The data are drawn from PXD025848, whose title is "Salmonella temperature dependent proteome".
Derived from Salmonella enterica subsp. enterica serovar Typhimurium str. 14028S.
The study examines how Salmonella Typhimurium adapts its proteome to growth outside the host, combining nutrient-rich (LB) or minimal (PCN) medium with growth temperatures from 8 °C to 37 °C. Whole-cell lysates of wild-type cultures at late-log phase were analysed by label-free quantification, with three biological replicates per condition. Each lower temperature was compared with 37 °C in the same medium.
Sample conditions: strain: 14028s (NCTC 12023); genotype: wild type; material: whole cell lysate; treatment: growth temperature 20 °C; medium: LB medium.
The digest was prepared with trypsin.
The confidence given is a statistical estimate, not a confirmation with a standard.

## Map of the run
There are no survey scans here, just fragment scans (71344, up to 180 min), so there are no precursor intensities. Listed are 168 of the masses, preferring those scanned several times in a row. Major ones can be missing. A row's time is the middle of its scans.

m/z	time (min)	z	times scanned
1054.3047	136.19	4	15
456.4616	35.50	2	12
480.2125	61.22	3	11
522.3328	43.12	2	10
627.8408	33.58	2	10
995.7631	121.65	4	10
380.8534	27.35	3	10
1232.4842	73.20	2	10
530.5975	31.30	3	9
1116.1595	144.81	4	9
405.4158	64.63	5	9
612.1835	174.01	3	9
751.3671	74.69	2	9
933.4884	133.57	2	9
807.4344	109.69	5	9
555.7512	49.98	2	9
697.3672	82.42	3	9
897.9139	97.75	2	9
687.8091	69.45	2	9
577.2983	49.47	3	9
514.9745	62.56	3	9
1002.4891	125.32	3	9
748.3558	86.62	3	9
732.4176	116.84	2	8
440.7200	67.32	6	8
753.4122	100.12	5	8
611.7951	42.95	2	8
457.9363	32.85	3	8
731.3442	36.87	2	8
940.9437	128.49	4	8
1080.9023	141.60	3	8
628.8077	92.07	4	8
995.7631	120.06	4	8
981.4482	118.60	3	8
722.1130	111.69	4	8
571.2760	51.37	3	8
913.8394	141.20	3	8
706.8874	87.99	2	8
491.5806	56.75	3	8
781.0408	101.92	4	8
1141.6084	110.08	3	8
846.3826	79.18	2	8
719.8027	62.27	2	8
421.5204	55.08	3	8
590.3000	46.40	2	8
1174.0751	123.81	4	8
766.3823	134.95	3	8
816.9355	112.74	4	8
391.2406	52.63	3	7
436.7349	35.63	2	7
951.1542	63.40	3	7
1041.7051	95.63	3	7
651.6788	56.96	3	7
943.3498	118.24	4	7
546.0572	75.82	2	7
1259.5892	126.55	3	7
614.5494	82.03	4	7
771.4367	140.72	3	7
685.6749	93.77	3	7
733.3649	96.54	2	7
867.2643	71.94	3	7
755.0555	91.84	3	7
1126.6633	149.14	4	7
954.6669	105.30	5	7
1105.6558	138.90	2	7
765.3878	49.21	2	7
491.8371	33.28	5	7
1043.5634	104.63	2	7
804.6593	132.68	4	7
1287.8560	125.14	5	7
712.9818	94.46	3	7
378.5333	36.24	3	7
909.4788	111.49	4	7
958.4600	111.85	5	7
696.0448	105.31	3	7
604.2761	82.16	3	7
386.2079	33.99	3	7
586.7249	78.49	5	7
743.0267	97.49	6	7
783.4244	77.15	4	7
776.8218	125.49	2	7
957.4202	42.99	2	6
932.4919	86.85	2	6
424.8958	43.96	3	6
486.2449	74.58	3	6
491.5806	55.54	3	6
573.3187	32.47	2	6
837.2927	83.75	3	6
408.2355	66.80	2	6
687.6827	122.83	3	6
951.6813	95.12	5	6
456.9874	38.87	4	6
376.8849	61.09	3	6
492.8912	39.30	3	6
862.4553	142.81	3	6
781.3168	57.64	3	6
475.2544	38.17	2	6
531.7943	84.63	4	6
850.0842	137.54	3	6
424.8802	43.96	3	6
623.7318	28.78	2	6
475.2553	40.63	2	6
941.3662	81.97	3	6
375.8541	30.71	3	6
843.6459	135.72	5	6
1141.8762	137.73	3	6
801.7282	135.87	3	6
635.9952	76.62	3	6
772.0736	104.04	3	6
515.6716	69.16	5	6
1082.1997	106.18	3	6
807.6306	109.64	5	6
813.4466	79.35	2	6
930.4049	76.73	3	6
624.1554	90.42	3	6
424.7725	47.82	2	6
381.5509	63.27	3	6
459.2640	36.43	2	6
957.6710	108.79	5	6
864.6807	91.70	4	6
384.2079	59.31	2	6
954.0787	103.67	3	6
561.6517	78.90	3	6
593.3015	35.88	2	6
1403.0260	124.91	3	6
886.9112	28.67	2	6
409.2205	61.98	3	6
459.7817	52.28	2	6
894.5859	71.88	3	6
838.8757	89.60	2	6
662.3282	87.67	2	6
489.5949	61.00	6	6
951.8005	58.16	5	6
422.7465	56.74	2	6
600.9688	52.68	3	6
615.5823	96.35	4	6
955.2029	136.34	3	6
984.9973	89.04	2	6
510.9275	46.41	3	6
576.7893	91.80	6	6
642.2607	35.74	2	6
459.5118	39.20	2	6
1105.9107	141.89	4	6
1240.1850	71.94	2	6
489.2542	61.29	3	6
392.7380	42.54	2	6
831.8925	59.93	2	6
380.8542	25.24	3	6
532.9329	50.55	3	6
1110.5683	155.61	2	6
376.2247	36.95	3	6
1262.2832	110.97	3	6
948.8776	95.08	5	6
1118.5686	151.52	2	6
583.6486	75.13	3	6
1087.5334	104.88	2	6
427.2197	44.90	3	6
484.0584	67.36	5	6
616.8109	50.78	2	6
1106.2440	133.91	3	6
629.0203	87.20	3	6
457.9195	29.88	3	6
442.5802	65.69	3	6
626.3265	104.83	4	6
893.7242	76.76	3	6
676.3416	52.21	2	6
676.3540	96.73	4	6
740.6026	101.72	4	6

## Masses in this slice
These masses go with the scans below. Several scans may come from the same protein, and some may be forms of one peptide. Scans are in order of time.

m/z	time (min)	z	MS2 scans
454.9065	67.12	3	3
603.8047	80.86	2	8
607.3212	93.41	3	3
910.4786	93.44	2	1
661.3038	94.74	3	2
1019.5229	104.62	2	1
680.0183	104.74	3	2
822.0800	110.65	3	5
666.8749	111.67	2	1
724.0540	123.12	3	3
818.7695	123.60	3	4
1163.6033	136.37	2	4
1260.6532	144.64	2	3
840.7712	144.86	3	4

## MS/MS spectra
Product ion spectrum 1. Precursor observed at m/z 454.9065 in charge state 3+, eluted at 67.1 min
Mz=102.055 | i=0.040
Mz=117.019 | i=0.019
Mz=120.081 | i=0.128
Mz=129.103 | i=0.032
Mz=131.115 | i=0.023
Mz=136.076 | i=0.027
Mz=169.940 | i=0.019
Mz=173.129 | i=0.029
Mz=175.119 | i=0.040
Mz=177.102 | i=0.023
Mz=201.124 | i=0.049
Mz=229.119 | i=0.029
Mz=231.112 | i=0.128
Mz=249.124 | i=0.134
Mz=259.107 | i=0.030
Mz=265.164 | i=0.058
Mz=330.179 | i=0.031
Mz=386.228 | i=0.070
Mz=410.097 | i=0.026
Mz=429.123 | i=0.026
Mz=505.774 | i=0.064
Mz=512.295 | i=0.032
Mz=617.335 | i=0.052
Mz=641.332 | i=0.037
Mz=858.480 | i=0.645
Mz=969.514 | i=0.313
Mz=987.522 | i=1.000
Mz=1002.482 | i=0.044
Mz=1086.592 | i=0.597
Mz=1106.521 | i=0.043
Peptide: EFVESLETPRR (prob. 0.99)
Source protein: 6-phosphogluconate dehydrogenase, decarboxylating (gnd, P14062)
Annotated peaks: {"a1": 102.055, "imm(F)": 120.081, "int SL-28": 173.129, "y1": 175.119, "int SL": 201.124, "int VE": 229.119, "a2": 249.124, "b2-18": 259.107, "y4^2+": 265.164, "y6^2+": 386.228, "y4-17": 512.295, "y10^2+": 617.335, "y5-17": 641.332, "y7": 858.480, "y8-18": 969.514, "y8": 987.522, "y9": 1086.592}

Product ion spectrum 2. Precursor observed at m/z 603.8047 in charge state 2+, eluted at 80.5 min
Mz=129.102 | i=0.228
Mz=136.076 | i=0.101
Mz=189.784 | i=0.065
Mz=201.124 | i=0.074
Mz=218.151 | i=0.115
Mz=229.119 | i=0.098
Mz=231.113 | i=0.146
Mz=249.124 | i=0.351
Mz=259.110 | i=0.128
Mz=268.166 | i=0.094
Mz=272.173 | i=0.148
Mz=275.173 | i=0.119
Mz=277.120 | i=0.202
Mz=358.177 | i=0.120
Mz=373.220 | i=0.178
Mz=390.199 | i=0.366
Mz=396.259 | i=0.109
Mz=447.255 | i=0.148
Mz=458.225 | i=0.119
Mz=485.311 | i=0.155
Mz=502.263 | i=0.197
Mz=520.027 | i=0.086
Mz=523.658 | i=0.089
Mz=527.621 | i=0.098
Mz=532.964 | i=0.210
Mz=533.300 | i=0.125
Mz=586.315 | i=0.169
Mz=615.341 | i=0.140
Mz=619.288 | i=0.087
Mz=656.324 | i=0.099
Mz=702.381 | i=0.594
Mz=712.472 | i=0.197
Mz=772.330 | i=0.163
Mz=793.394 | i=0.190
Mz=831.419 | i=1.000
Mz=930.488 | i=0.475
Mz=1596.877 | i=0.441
Relative to scan 1, the neutral mass is about 156.10 Da lighter. Moved by the same mass: that scan's y7 to 702.381 (y6 here), y8 to 831.419 (y7 here), y9 to 930.488 (y8 here).
Peptide: EFVESLETPR (prob. 0.99)
Source protein: 6-phosphogluconate dehydrogenase, decarboxylating (gnd, P14062)
Annotated peaks: {"int SL": 201.124, "int VE": 229.119, "a2": 249.124, "b2-18": 259.110, "y2": 272.173, "b2": 277.120, "b3-18": 358.177, "y3": 373.220, "y4": 502.263, "y5": 615.341, "y6": 702.381, "y7": 831.419, "y8": 930.488}

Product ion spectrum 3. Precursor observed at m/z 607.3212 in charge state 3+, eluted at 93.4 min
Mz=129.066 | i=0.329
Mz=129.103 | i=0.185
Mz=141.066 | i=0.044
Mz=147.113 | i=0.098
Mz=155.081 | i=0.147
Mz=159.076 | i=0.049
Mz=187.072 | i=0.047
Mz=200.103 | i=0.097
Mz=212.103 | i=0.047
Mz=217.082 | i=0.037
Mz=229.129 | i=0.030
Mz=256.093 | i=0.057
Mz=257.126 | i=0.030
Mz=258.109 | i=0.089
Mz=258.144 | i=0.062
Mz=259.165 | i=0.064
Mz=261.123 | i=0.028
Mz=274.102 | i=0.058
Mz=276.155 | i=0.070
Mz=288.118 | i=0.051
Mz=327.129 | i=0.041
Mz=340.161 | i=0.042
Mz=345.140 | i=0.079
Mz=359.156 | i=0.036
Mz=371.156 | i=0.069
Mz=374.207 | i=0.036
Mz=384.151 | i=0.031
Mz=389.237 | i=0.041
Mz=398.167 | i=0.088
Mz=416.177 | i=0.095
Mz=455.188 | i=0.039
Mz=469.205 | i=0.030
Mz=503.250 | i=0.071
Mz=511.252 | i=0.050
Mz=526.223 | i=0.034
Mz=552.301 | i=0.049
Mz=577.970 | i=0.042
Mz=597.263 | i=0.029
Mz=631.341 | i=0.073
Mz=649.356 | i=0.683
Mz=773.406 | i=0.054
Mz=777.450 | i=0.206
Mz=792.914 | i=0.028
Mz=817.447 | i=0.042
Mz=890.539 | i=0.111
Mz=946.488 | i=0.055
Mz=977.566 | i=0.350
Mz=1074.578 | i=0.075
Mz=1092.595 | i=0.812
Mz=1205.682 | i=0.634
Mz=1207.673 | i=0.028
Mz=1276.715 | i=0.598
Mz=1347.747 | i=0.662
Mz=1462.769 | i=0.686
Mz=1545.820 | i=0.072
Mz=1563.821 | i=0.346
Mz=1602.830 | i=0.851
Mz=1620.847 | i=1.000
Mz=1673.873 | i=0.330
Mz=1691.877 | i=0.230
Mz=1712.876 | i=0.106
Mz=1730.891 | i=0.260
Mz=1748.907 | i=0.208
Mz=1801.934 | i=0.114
Peptide: AGAGTDAAIDSLKPYLEK (prob. 0.99)
Source protein: 6-phosphogluconate dehydrogenase, decarboxylating (gnd, P14062)
Annotated peaks: {"b2": 129.066, "y1-18": 129.103, "int GT-18": 141.066, "y1": 147.113, "int GT": 159.076, "int DA": 187.072, "b3": 200.103, "int TD": 217.082, "a4": 229.129, "int GTD-18": 256.093, "b4": 257.126, "int DAA": 258.109, "y2-18": 258.144, "int PY": 261.123, "int GTD": 274.102, "y2": 276.155, "int TDA": 288.118, "b5-18": 340.161, "int AGTD": 345.140, "int TDAA": 359.156, "int PYL": 374.207, "y3": 389.237, "b6-18": 455.188, "int PYLE": 503.250, "b7-18": 526.223, "y4": 552.301, "b8-18": 597.263, "y5-18": 631.341, "y5": 649.356, "y14-18^2+": 773.406, "y6": 777.450, "y7": 890.539, "y8": 977.566, "y9-18": 1074.578, "y9": 1092.595, "y10": 1205.682, "y11": 1276.715, "y12": 1347.747, "y13": 1462.769, "y14-18": 1545.820, "y14": 1563.821, "y15-18": 1602.830, "y15": 1620.847, "y16-18": 1673.873, "y16": 1691.877, "y17-18": 1730.891, "y17": 1748.907}

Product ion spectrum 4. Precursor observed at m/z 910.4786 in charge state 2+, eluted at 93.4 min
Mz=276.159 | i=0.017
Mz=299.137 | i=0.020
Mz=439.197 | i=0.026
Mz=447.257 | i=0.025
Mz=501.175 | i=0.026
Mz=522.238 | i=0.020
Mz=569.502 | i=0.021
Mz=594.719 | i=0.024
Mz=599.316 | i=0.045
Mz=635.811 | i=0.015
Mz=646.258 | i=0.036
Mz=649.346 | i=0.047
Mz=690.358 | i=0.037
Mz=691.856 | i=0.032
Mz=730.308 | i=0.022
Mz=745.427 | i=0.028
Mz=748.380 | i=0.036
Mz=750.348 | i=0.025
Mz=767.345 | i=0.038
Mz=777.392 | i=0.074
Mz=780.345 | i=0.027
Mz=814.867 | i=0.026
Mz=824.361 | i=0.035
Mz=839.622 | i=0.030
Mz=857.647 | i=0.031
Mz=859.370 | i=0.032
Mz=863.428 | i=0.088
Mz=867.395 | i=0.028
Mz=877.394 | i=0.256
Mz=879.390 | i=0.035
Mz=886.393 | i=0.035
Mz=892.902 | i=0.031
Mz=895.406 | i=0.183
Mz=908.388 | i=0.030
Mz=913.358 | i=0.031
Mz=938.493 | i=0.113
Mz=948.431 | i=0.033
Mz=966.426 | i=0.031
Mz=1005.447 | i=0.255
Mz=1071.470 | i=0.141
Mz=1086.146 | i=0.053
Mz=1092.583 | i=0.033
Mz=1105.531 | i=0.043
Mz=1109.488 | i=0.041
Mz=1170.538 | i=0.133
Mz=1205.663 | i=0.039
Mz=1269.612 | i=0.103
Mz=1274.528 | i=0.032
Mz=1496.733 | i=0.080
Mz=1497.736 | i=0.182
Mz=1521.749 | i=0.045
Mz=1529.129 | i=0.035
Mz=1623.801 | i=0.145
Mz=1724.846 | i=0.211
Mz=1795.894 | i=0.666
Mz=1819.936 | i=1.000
Same neutral mass as scan 3, in a different charge state and at about the same time. The peaks in common include that scan's y2, y5, y9 and y10.
Peptide: AGAGTDAAIDSLKPYLEK (prob. 0.60)
Source protein: 6-phosphogluconate dehydrogenase, decarboxylating (gnd, P14062), if the peptide is right
Annotated peaks: {"y2": 276.159, "y5": 649.346, "y9": 1092.583, "y10": 1205.663, "precursor": 1819.936}

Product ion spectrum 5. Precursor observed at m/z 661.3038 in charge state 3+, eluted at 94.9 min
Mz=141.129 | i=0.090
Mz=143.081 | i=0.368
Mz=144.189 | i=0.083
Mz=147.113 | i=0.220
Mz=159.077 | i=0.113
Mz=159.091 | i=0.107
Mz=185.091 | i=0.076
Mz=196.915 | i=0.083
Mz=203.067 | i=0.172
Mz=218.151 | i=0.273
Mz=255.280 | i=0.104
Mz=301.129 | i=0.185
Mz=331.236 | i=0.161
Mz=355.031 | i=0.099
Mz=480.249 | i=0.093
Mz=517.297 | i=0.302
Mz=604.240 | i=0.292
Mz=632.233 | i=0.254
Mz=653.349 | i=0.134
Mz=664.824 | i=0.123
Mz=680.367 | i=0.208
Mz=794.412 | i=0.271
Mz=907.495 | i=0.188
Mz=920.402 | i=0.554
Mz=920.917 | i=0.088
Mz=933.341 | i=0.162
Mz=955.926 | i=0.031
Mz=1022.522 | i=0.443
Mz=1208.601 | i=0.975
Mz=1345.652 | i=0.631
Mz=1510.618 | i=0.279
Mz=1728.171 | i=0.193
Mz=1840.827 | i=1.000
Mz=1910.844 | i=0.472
Peptide: AASDEYHWDLNYGEIAK (prob. 0.99)
Source protein: 6-phosphogluconate dehydrogenase, decarboxylating (gnd, P14062)
Annotated peaks: {"b2": 143.081, "y1": 147.113, "int AS": 159.077, "imm(W)": 159.091, "int SD": 203.067, "y2": 218.151, "int YH": 301.129, "y3": 331.236, "y5": 517.297, "y11-17^2+": 664.824, "y6": 680.367, "y7": 794.412, "y8": 907.495, "y15^2+": 920.402, "y16^2+": 955.926, "y9": 1022.522, "y10": 1208.601, "y11": 1345.652, "y16": 1910.844}

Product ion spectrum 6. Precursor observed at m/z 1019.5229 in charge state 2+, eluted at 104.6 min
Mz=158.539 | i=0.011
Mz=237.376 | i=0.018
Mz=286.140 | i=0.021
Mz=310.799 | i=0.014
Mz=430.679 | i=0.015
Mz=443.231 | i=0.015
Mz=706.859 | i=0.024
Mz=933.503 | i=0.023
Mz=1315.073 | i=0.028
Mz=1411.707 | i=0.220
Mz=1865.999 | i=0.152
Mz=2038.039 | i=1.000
Peptide: GDIIIDGGNTFFQDTIRR (prob. 0.60)
Source protein: 6-phosphogluconate dehydrogenase, decarboxylating (gnd, P14062), if the peptide is right
Annotated peaks: {"b3": 286.140, "y16^2+": 933.503, "y12": 1411.707, "y16": 1865.999, "precursor": 2038.039}

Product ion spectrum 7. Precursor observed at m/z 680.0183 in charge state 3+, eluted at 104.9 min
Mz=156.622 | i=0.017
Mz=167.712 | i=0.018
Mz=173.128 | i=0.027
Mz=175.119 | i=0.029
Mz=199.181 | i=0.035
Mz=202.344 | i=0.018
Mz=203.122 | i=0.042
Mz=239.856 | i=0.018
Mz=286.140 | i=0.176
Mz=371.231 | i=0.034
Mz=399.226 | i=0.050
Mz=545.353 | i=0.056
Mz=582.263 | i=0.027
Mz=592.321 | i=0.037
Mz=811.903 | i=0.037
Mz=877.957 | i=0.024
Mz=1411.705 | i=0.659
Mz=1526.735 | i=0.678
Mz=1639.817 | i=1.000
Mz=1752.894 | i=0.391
Peptide: GDIIIDGGNTFFQDTIRR (prob. 0.90)
Source protein: 6-phosphogluconate dehydrogenase, decarboxylating (gnd, P14062)
Annotated peaks: {"y1": 175.119, "b3": 286.140, "a4": 371.231, "b4": 399.226, "y4": 545.353, "y9^2+": 592.321, "y14-17^2+": 811.903, "y12": 1411.705, "y13": 1526.735, "y14": 1639.817, "y15": 1752.894}

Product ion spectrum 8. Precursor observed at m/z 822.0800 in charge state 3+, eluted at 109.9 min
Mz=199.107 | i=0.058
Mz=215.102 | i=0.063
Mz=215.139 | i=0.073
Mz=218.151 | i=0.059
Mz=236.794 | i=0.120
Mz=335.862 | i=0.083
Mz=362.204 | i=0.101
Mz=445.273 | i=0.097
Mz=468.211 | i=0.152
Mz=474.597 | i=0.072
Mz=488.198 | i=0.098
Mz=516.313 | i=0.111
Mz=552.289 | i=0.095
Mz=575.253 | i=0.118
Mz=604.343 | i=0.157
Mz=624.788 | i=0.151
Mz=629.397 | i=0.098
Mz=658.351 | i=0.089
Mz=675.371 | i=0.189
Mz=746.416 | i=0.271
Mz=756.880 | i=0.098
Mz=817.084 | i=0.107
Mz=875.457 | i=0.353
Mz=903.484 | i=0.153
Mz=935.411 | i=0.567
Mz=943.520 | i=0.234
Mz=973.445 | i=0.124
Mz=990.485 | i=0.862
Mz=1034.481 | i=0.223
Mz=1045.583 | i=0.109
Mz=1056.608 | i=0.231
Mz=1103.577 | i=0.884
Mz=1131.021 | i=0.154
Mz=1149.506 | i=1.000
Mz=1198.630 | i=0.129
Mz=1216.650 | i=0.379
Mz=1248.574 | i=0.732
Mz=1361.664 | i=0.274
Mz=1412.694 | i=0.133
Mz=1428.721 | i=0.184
Peptide: KDEDGNYLVDVILDEAANKGTGK (prob. 0.99)
Source protein: 6-phosphogluconate dehydrogenase, decarboxylating (gnd, P14062)
Annotated peaks: {"int VD": 215.102, "y4": 362.204, "b8^2+": 468.211, "b4": 488.198, "y11^2+": 552.289, "b10^2+": 575.253, "y6": 604.343, "b11^2+": 624.788, "y7-17": 658.351, "y7": 675.371, "y8": 746.416, "y9": 875.457, "y17^2+": 903.484, "b8": 935.411, "y10": 990.485, "b9": 1034.481, "y11": 1103.577, "b10": 1149.506, "y12-18": 1198.630, "y12": 1216.650, "b11": 1248.574, "b12": 1361.664}
Probably co-isolated: ITDEQLDQAIANIAK (2+), giving b2 215.139, y2 218.151, y4 445.273, y5 516.313, y6 629.397, y9 943.520, y10 1056.608

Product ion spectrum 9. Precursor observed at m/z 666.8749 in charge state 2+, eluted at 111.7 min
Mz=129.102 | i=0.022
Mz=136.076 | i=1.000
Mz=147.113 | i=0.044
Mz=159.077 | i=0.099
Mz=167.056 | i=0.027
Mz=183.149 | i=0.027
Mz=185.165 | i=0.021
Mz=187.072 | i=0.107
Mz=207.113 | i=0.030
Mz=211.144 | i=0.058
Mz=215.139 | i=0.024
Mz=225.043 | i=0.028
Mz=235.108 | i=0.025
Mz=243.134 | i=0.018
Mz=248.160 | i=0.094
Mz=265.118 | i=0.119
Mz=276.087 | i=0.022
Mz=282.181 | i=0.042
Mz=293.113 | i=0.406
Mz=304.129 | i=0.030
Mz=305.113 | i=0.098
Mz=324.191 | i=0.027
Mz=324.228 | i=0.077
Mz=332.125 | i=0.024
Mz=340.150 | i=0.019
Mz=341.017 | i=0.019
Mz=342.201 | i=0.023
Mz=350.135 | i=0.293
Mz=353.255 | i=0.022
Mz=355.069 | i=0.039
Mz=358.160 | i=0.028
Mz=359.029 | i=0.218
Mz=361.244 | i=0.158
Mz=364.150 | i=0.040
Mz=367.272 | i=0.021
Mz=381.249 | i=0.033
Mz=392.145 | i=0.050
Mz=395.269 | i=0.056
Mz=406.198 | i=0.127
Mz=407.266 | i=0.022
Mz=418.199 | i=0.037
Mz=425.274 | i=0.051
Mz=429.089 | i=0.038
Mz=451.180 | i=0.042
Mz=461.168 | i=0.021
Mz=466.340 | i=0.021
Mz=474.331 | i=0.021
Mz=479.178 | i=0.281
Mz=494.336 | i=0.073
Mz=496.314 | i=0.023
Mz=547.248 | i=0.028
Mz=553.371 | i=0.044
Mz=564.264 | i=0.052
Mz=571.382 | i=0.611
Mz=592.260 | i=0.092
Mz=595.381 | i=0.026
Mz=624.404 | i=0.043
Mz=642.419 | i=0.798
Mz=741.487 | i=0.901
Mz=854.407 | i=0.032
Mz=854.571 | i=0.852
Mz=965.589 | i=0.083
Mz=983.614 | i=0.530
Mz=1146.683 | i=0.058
Peptide: DAYELVAPILTK (prob. 0.50); DAYELVAPLLTK (prob. 0.50)
Source protein: 6-phosphogluconate dehydrogenase, decarboxylating (gnd, P14062)
Annotated peaks (best match): {"y1-18": 129.102, "imm(Y)": 136.076, "y1": 147.113, "a2": 159.077, "int PI-28": 183.149, "b2": 187.072, "int AY-28": 207.113, "int PI": 211.144, "int LT": 215.139, "int AY": 235.108, "int EL": 243.134, "y2": 248.160, "int YE-28": 265.118, "int API": 282.181, "int YE": 293.113, "int ELV-18": 324.191, "int PIL": 324.228, "b3-18": 332.125, "int ELV": 342.201, "b3": 350.135, "y3": 361.244, "int AYE": 364.150, "int LVAP": 381.249, "int APIL": 395.269, "int YEL": 406.198, "int PILT": 425.274, "a4": 451.180, "b4-18": 461.168, "y4": 474.331, "b4": 479.178, "y5-18": 553.371, "a5": 564.264, "y5": 571.382, "b5": 592.260, "y6-18": 624.404, "y6": 642.419, "y7": 741.487, "y8": 854.571, "y9": 983.614, "y10": 1146.683}

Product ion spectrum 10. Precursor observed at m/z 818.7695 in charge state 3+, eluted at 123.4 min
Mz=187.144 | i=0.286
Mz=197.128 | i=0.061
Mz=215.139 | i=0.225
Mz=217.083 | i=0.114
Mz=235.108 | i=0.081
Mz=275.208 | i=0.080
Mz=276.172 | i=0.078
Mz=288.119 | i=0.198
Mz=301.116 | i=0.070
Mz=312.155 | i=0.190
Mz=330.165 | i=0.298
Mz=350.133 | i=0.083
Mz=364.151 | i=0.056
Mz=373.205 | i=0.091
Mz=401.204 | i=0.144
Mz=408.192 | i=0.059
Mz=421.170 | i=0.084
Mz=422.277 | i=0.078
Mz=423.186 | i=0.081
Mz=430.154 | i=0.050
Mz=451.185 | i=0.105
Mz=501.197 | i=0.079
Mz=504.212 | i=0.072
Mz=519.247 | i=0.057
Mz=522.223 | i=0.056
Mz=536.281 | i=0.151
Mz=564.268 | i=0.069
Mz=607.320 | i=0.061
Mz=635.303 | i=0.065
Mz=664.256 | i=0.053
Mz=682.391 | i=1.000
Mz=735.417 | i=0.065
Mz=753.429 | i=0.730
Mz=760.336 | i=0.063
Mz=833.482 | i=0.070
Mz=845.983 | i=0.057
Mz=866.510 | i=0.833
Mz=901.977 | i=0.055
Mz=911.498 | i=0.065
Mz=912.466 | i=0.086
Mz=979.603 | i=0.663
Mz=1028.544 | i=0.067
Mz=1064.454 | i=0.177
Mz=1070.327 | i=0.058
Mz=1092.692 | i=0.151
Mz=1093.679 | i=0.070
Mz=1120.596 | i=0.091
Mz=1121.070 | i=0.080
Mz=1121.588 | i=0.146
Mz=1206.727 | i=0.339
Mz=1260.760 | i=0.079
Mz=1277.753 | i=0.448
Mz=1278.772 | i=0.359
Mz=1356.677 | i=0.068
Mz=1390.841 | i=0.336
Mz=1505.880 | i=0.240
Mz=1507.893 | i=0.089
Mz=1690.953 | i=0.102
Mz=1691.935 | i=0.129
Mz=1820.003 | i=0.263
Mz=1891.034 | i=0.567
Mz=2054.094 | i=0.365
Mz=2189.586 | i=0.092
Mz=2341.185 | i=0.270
Peptide: ITDAYAENADIANLLLAPYFKK (prob. 0.99)
Source protein: 6-phosphogluconate dehydrogenase, decarboxylating (gnd, P14062)
Annotated peaks: {"a2": 187.144, "b2-18": 197.128, "b2": 215.139, "int TD": 217.083, "int AY": 235.108, "y2": 275.208, "int FK": 276.172, "int TDA": 288.119, "int NAD": 301.116, "b3-18": 312.155, "b3": 330.165, "int DAY": 350.133, "int YAE": 364.151, "a4": 373.205, "b4": 401.204, "int PYF": 408.192, "int DAYA": 421.170, "y3": 422.277, "int ENAD": 430.154, "int TDAY": 451.185, "b5": 564.268, "b6": 635.303, "y5": 682.391, "y6": 753.429, "y15^2+": 845.983, "y7": 866.510, "y8": 979.603, "b10": 1064.454, "y9": 1092.692, "y20^2+": 1120.596, "y10": 1206.727, "y11": 1277.753, "y12": 1390.841, "y13": 1505.880, "y15": 1690.953, "y16": 1820.003, "y17": 1891.034, "y18": 2054.094, "y21": 2341.185}

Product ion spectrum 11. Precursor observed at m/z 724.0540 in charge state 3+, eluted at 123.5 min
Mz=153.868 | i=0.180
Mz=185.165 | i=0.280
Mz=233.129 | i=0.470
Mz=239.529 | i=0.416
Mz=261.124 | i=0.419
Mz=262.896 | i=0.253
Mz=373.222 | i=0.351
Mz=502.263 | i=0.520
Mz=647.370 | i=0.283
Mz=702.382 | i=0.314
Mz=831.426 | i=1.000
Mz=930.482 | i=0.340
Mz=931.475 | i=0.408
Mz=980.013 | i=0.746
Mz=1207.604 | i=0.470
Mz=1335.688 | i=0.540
Compared with scan 2, this peptide measures about 963.55 Da heavier. Recurring here: that scan's y3, y4, y6, y7 and y8.
Peptide: LVPYYTVKEFVESLETPR (prob. 0.90)
Source protein: 6-phosphogluconate dehydrogenase, decarboxylating (gnd, P14062)
Annotated peaks: {"a2": 185.165, "int PY-28": 233.129, "int PY": 261.124, "y3": 373.222, "y4": 502.263, "y6": 702.382, "y7": 831.426, "y8": 930.482}

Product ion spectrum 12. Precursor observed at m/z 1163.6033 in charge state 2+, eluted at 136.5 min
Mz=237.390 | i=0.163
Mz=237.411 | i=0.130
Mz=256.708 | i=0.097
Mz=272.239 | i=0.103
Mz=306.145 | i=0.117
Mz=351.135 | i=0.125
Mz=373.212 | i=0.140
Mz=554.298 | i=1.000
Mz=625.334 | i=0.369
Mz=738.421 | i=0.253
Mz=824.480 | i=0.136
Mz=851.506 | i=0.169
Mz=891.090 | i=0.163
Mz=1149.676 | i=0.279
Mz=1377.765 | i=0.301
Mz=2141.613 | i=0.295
Relative to scan 10, the neutral mass is about 128.09 Da lighter. Shifted by that mass: scan 10's y5 to 554.298 (y4 here), y6 to 625.334 (y5 here), y7 to 738.421 (y6 here), y8 to 851.506 (y7 here), y11 to 1149.676 (y10 here).
Peptide: ITDAYAENADIANLLLAPYFK (prob. 0.90)
Source protein: 6-phosphogluconate dehydrogenase, decarboxylating (gnd, P14062)
Annotated peaks: {"int AYA": 306.145, "y4": 554.298, "y5": 625.334, "y6": 738.421, "y7": 851.506, "y10": 1149.676, "y12": 1377.765}

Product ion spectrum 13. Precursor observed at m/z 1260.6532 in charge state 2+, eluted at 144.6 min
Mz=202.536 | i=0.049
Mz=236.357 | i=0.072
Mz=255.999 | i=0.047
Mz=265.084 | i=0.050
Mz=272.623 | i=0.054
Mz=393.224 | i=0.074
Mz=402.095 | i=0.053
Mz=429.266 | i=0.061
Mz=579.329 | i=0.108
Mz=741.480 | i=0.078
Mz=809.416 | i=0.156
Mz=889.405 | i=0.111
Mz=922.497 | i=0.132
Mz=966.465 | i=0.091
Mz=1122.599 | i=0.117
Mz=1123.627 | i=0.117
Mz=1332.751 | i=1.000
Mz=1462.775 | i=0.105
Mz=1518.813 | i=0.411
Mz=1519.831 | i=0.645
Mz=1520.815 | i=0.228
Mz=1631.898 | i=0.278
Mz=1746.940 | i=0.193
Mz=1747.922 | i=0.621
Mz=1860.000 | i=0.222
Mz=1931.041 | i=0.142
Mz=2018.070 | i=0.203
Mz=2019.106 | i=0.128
Peptide: WTSQSALDLGEPLSLITESVFAR (prob. 0.99)
Source protein: 6-phosphogluconate dehydrogenase, decarboxylating (gnd, P14062)
Annotated peaks: {"y3": 393.224, "y5": 579.329, "y7": 809.416, "b8": 889.405, "y8": 922.497, "y10": 1122.599, "y12": 1332.751, "y14": 1518.813, "y15": 1631.898, "y16": 1746.940, "y17": 1860.000, "y18": 1931.041, "y19": 2018.070}

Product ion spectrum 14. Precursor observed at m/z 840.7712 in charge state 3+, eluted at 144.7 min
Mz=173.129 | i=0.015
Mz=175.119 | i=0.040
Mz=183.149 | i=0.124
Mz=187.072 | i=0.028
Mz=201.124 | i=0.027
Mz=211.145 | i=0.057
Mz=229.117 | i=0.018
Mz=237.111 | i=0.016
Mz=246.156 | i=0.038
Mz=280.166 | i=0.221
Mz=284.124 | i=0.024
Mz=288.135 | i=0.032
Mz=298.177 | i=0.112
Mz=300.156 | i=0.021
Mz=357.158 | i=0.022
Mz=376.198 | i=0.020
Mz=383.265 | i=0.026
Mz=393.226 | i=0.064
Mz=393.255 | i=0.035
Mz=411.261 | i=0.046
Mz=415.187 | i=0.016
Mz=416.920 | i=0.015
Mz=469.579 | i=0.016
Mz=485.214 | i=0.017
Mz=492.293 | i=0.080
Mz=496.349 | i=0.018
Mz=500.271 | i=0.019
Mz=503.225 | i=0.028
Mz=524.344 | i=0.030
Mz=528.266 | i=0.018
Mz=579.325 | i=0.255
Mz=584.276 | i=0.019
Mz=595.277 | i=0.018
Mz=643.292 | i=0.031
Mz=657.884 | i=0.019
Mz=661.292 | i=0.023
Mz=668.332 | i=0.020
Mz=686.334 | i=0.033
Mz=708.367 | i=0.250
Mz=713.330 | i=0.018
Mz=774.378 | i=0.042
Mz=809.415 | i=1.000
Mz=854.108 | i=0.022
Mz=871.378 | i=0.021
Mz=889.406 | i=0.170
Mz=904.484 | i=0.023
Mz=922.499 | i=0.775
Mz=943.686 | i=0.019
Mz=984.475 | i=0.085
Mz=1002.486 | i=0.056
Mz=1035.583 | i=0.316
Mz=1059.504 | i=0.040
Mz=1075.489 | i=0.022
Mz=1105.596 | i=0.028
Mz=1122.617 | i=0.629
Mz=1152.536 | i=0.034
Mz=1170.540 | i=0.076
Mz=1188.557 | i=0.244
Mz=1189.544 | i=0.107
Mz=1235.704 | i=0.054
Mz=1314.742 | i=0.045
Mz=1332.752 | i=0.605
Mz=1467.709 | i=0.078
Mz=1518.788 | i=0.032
The same neutral mass as scan 13, in a different charge state and at about the same time. The peaks in common include scan 13's b8, y3, y5, y7, y8, y10 and y12.
Peptide: WTSQSALDLGEPLSLITESVFAR (prob. 0.99)
Source protein: 6-phosphogluconate dehydrogenase, decarboxylating (gnd, P14062)
Annotated peaks: {"int LS-28": 173.129, "y1": 175.119, "int PL-28": 183.149, "int GE": 187.072, "int LS": 201.124, "int PL": 211.145, "int LD": 229.117, "y2": 246.156, "int PLS-18": 280.166, "int GEP": 284.124, "b2": 288.135, "int PLS": 298.177, "int ALD": 300.156, "b3-18": 357.158, "y3-17": 376.198, "y3": 393.226, "int PLSL": 411.261, "b4-18": 485.214, "y4": 492.293, "b4": 503.225, "int PLSLI": 524.344, "y5": 579.325, "b6": 661.292, "y6": 708.367, "b7": 774.378, "y7": 809.415, "b8": 889.406, "y8-18": 904.484, "y8": 922.499, "b9-18": 984.475, "b9": 1002.486, "y9": 1035.583, "b10": 1059.504, "y10-17": 1105.596, "y10": 1122.617, "b11-18": 1170.540, "b11": 1188.557, "y11": 1235.704, "y12-18": 1314.742, "y12": 1332.752, "b14-18": 1467.709}

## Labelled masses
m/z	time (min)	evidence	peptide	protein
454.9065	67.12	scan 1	EFVESLETPRR	gnd
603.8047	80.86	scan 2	EFVESLETPR	gnd
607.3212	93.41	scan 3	AGAGTDAAIDSLKPYLEK	gnd
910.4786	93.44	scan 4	AGAGTDAAIDSLKPYLEK (uncertain)	gnd, if the peptide is right
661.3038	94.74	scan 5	AASDEYHWDLNYGEIAK	gnd
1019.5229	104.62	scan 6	GDIIIDGGNTFFQDTIRR (uncertain)	gnd, if the peptide is right
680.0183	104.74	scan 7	GDIIIDGGNTFFQDTIRR	gnd
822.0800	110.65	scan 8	KDEDGNYLVDVILDEAANKGTGK	gnd
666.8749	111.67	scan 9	DAYELVAPILTK (I or L uncertain)	gnd
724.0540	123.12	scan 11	LVPYYTVKEFVESLETPR	gnd
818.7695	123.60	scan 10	ITDAYAENADIANLLLAPYFKK	gnd
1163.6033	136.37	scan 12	ITDAYAENADIANLLLAPYFK	gnd
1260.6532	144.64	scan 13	WTSQSALDLGEPLSLITESVFAR	gnd
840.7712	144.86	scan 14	WTSQSALDLGEPLSLITESVFAR	gnd

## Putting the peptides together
- Scans 1, 2, 3, 5, 7, 8, 9, 10, 11, 12, 13 and 14: 11 peptides of 6-phosphogluconate dehydrogenase, decarboxylating (gnd, P14062). These scans cover residues 51-69, 76-111, 147-158, 242-287, 342-358 and 374-395 of its 468 residues. Scans 4 and 6 may belong here too.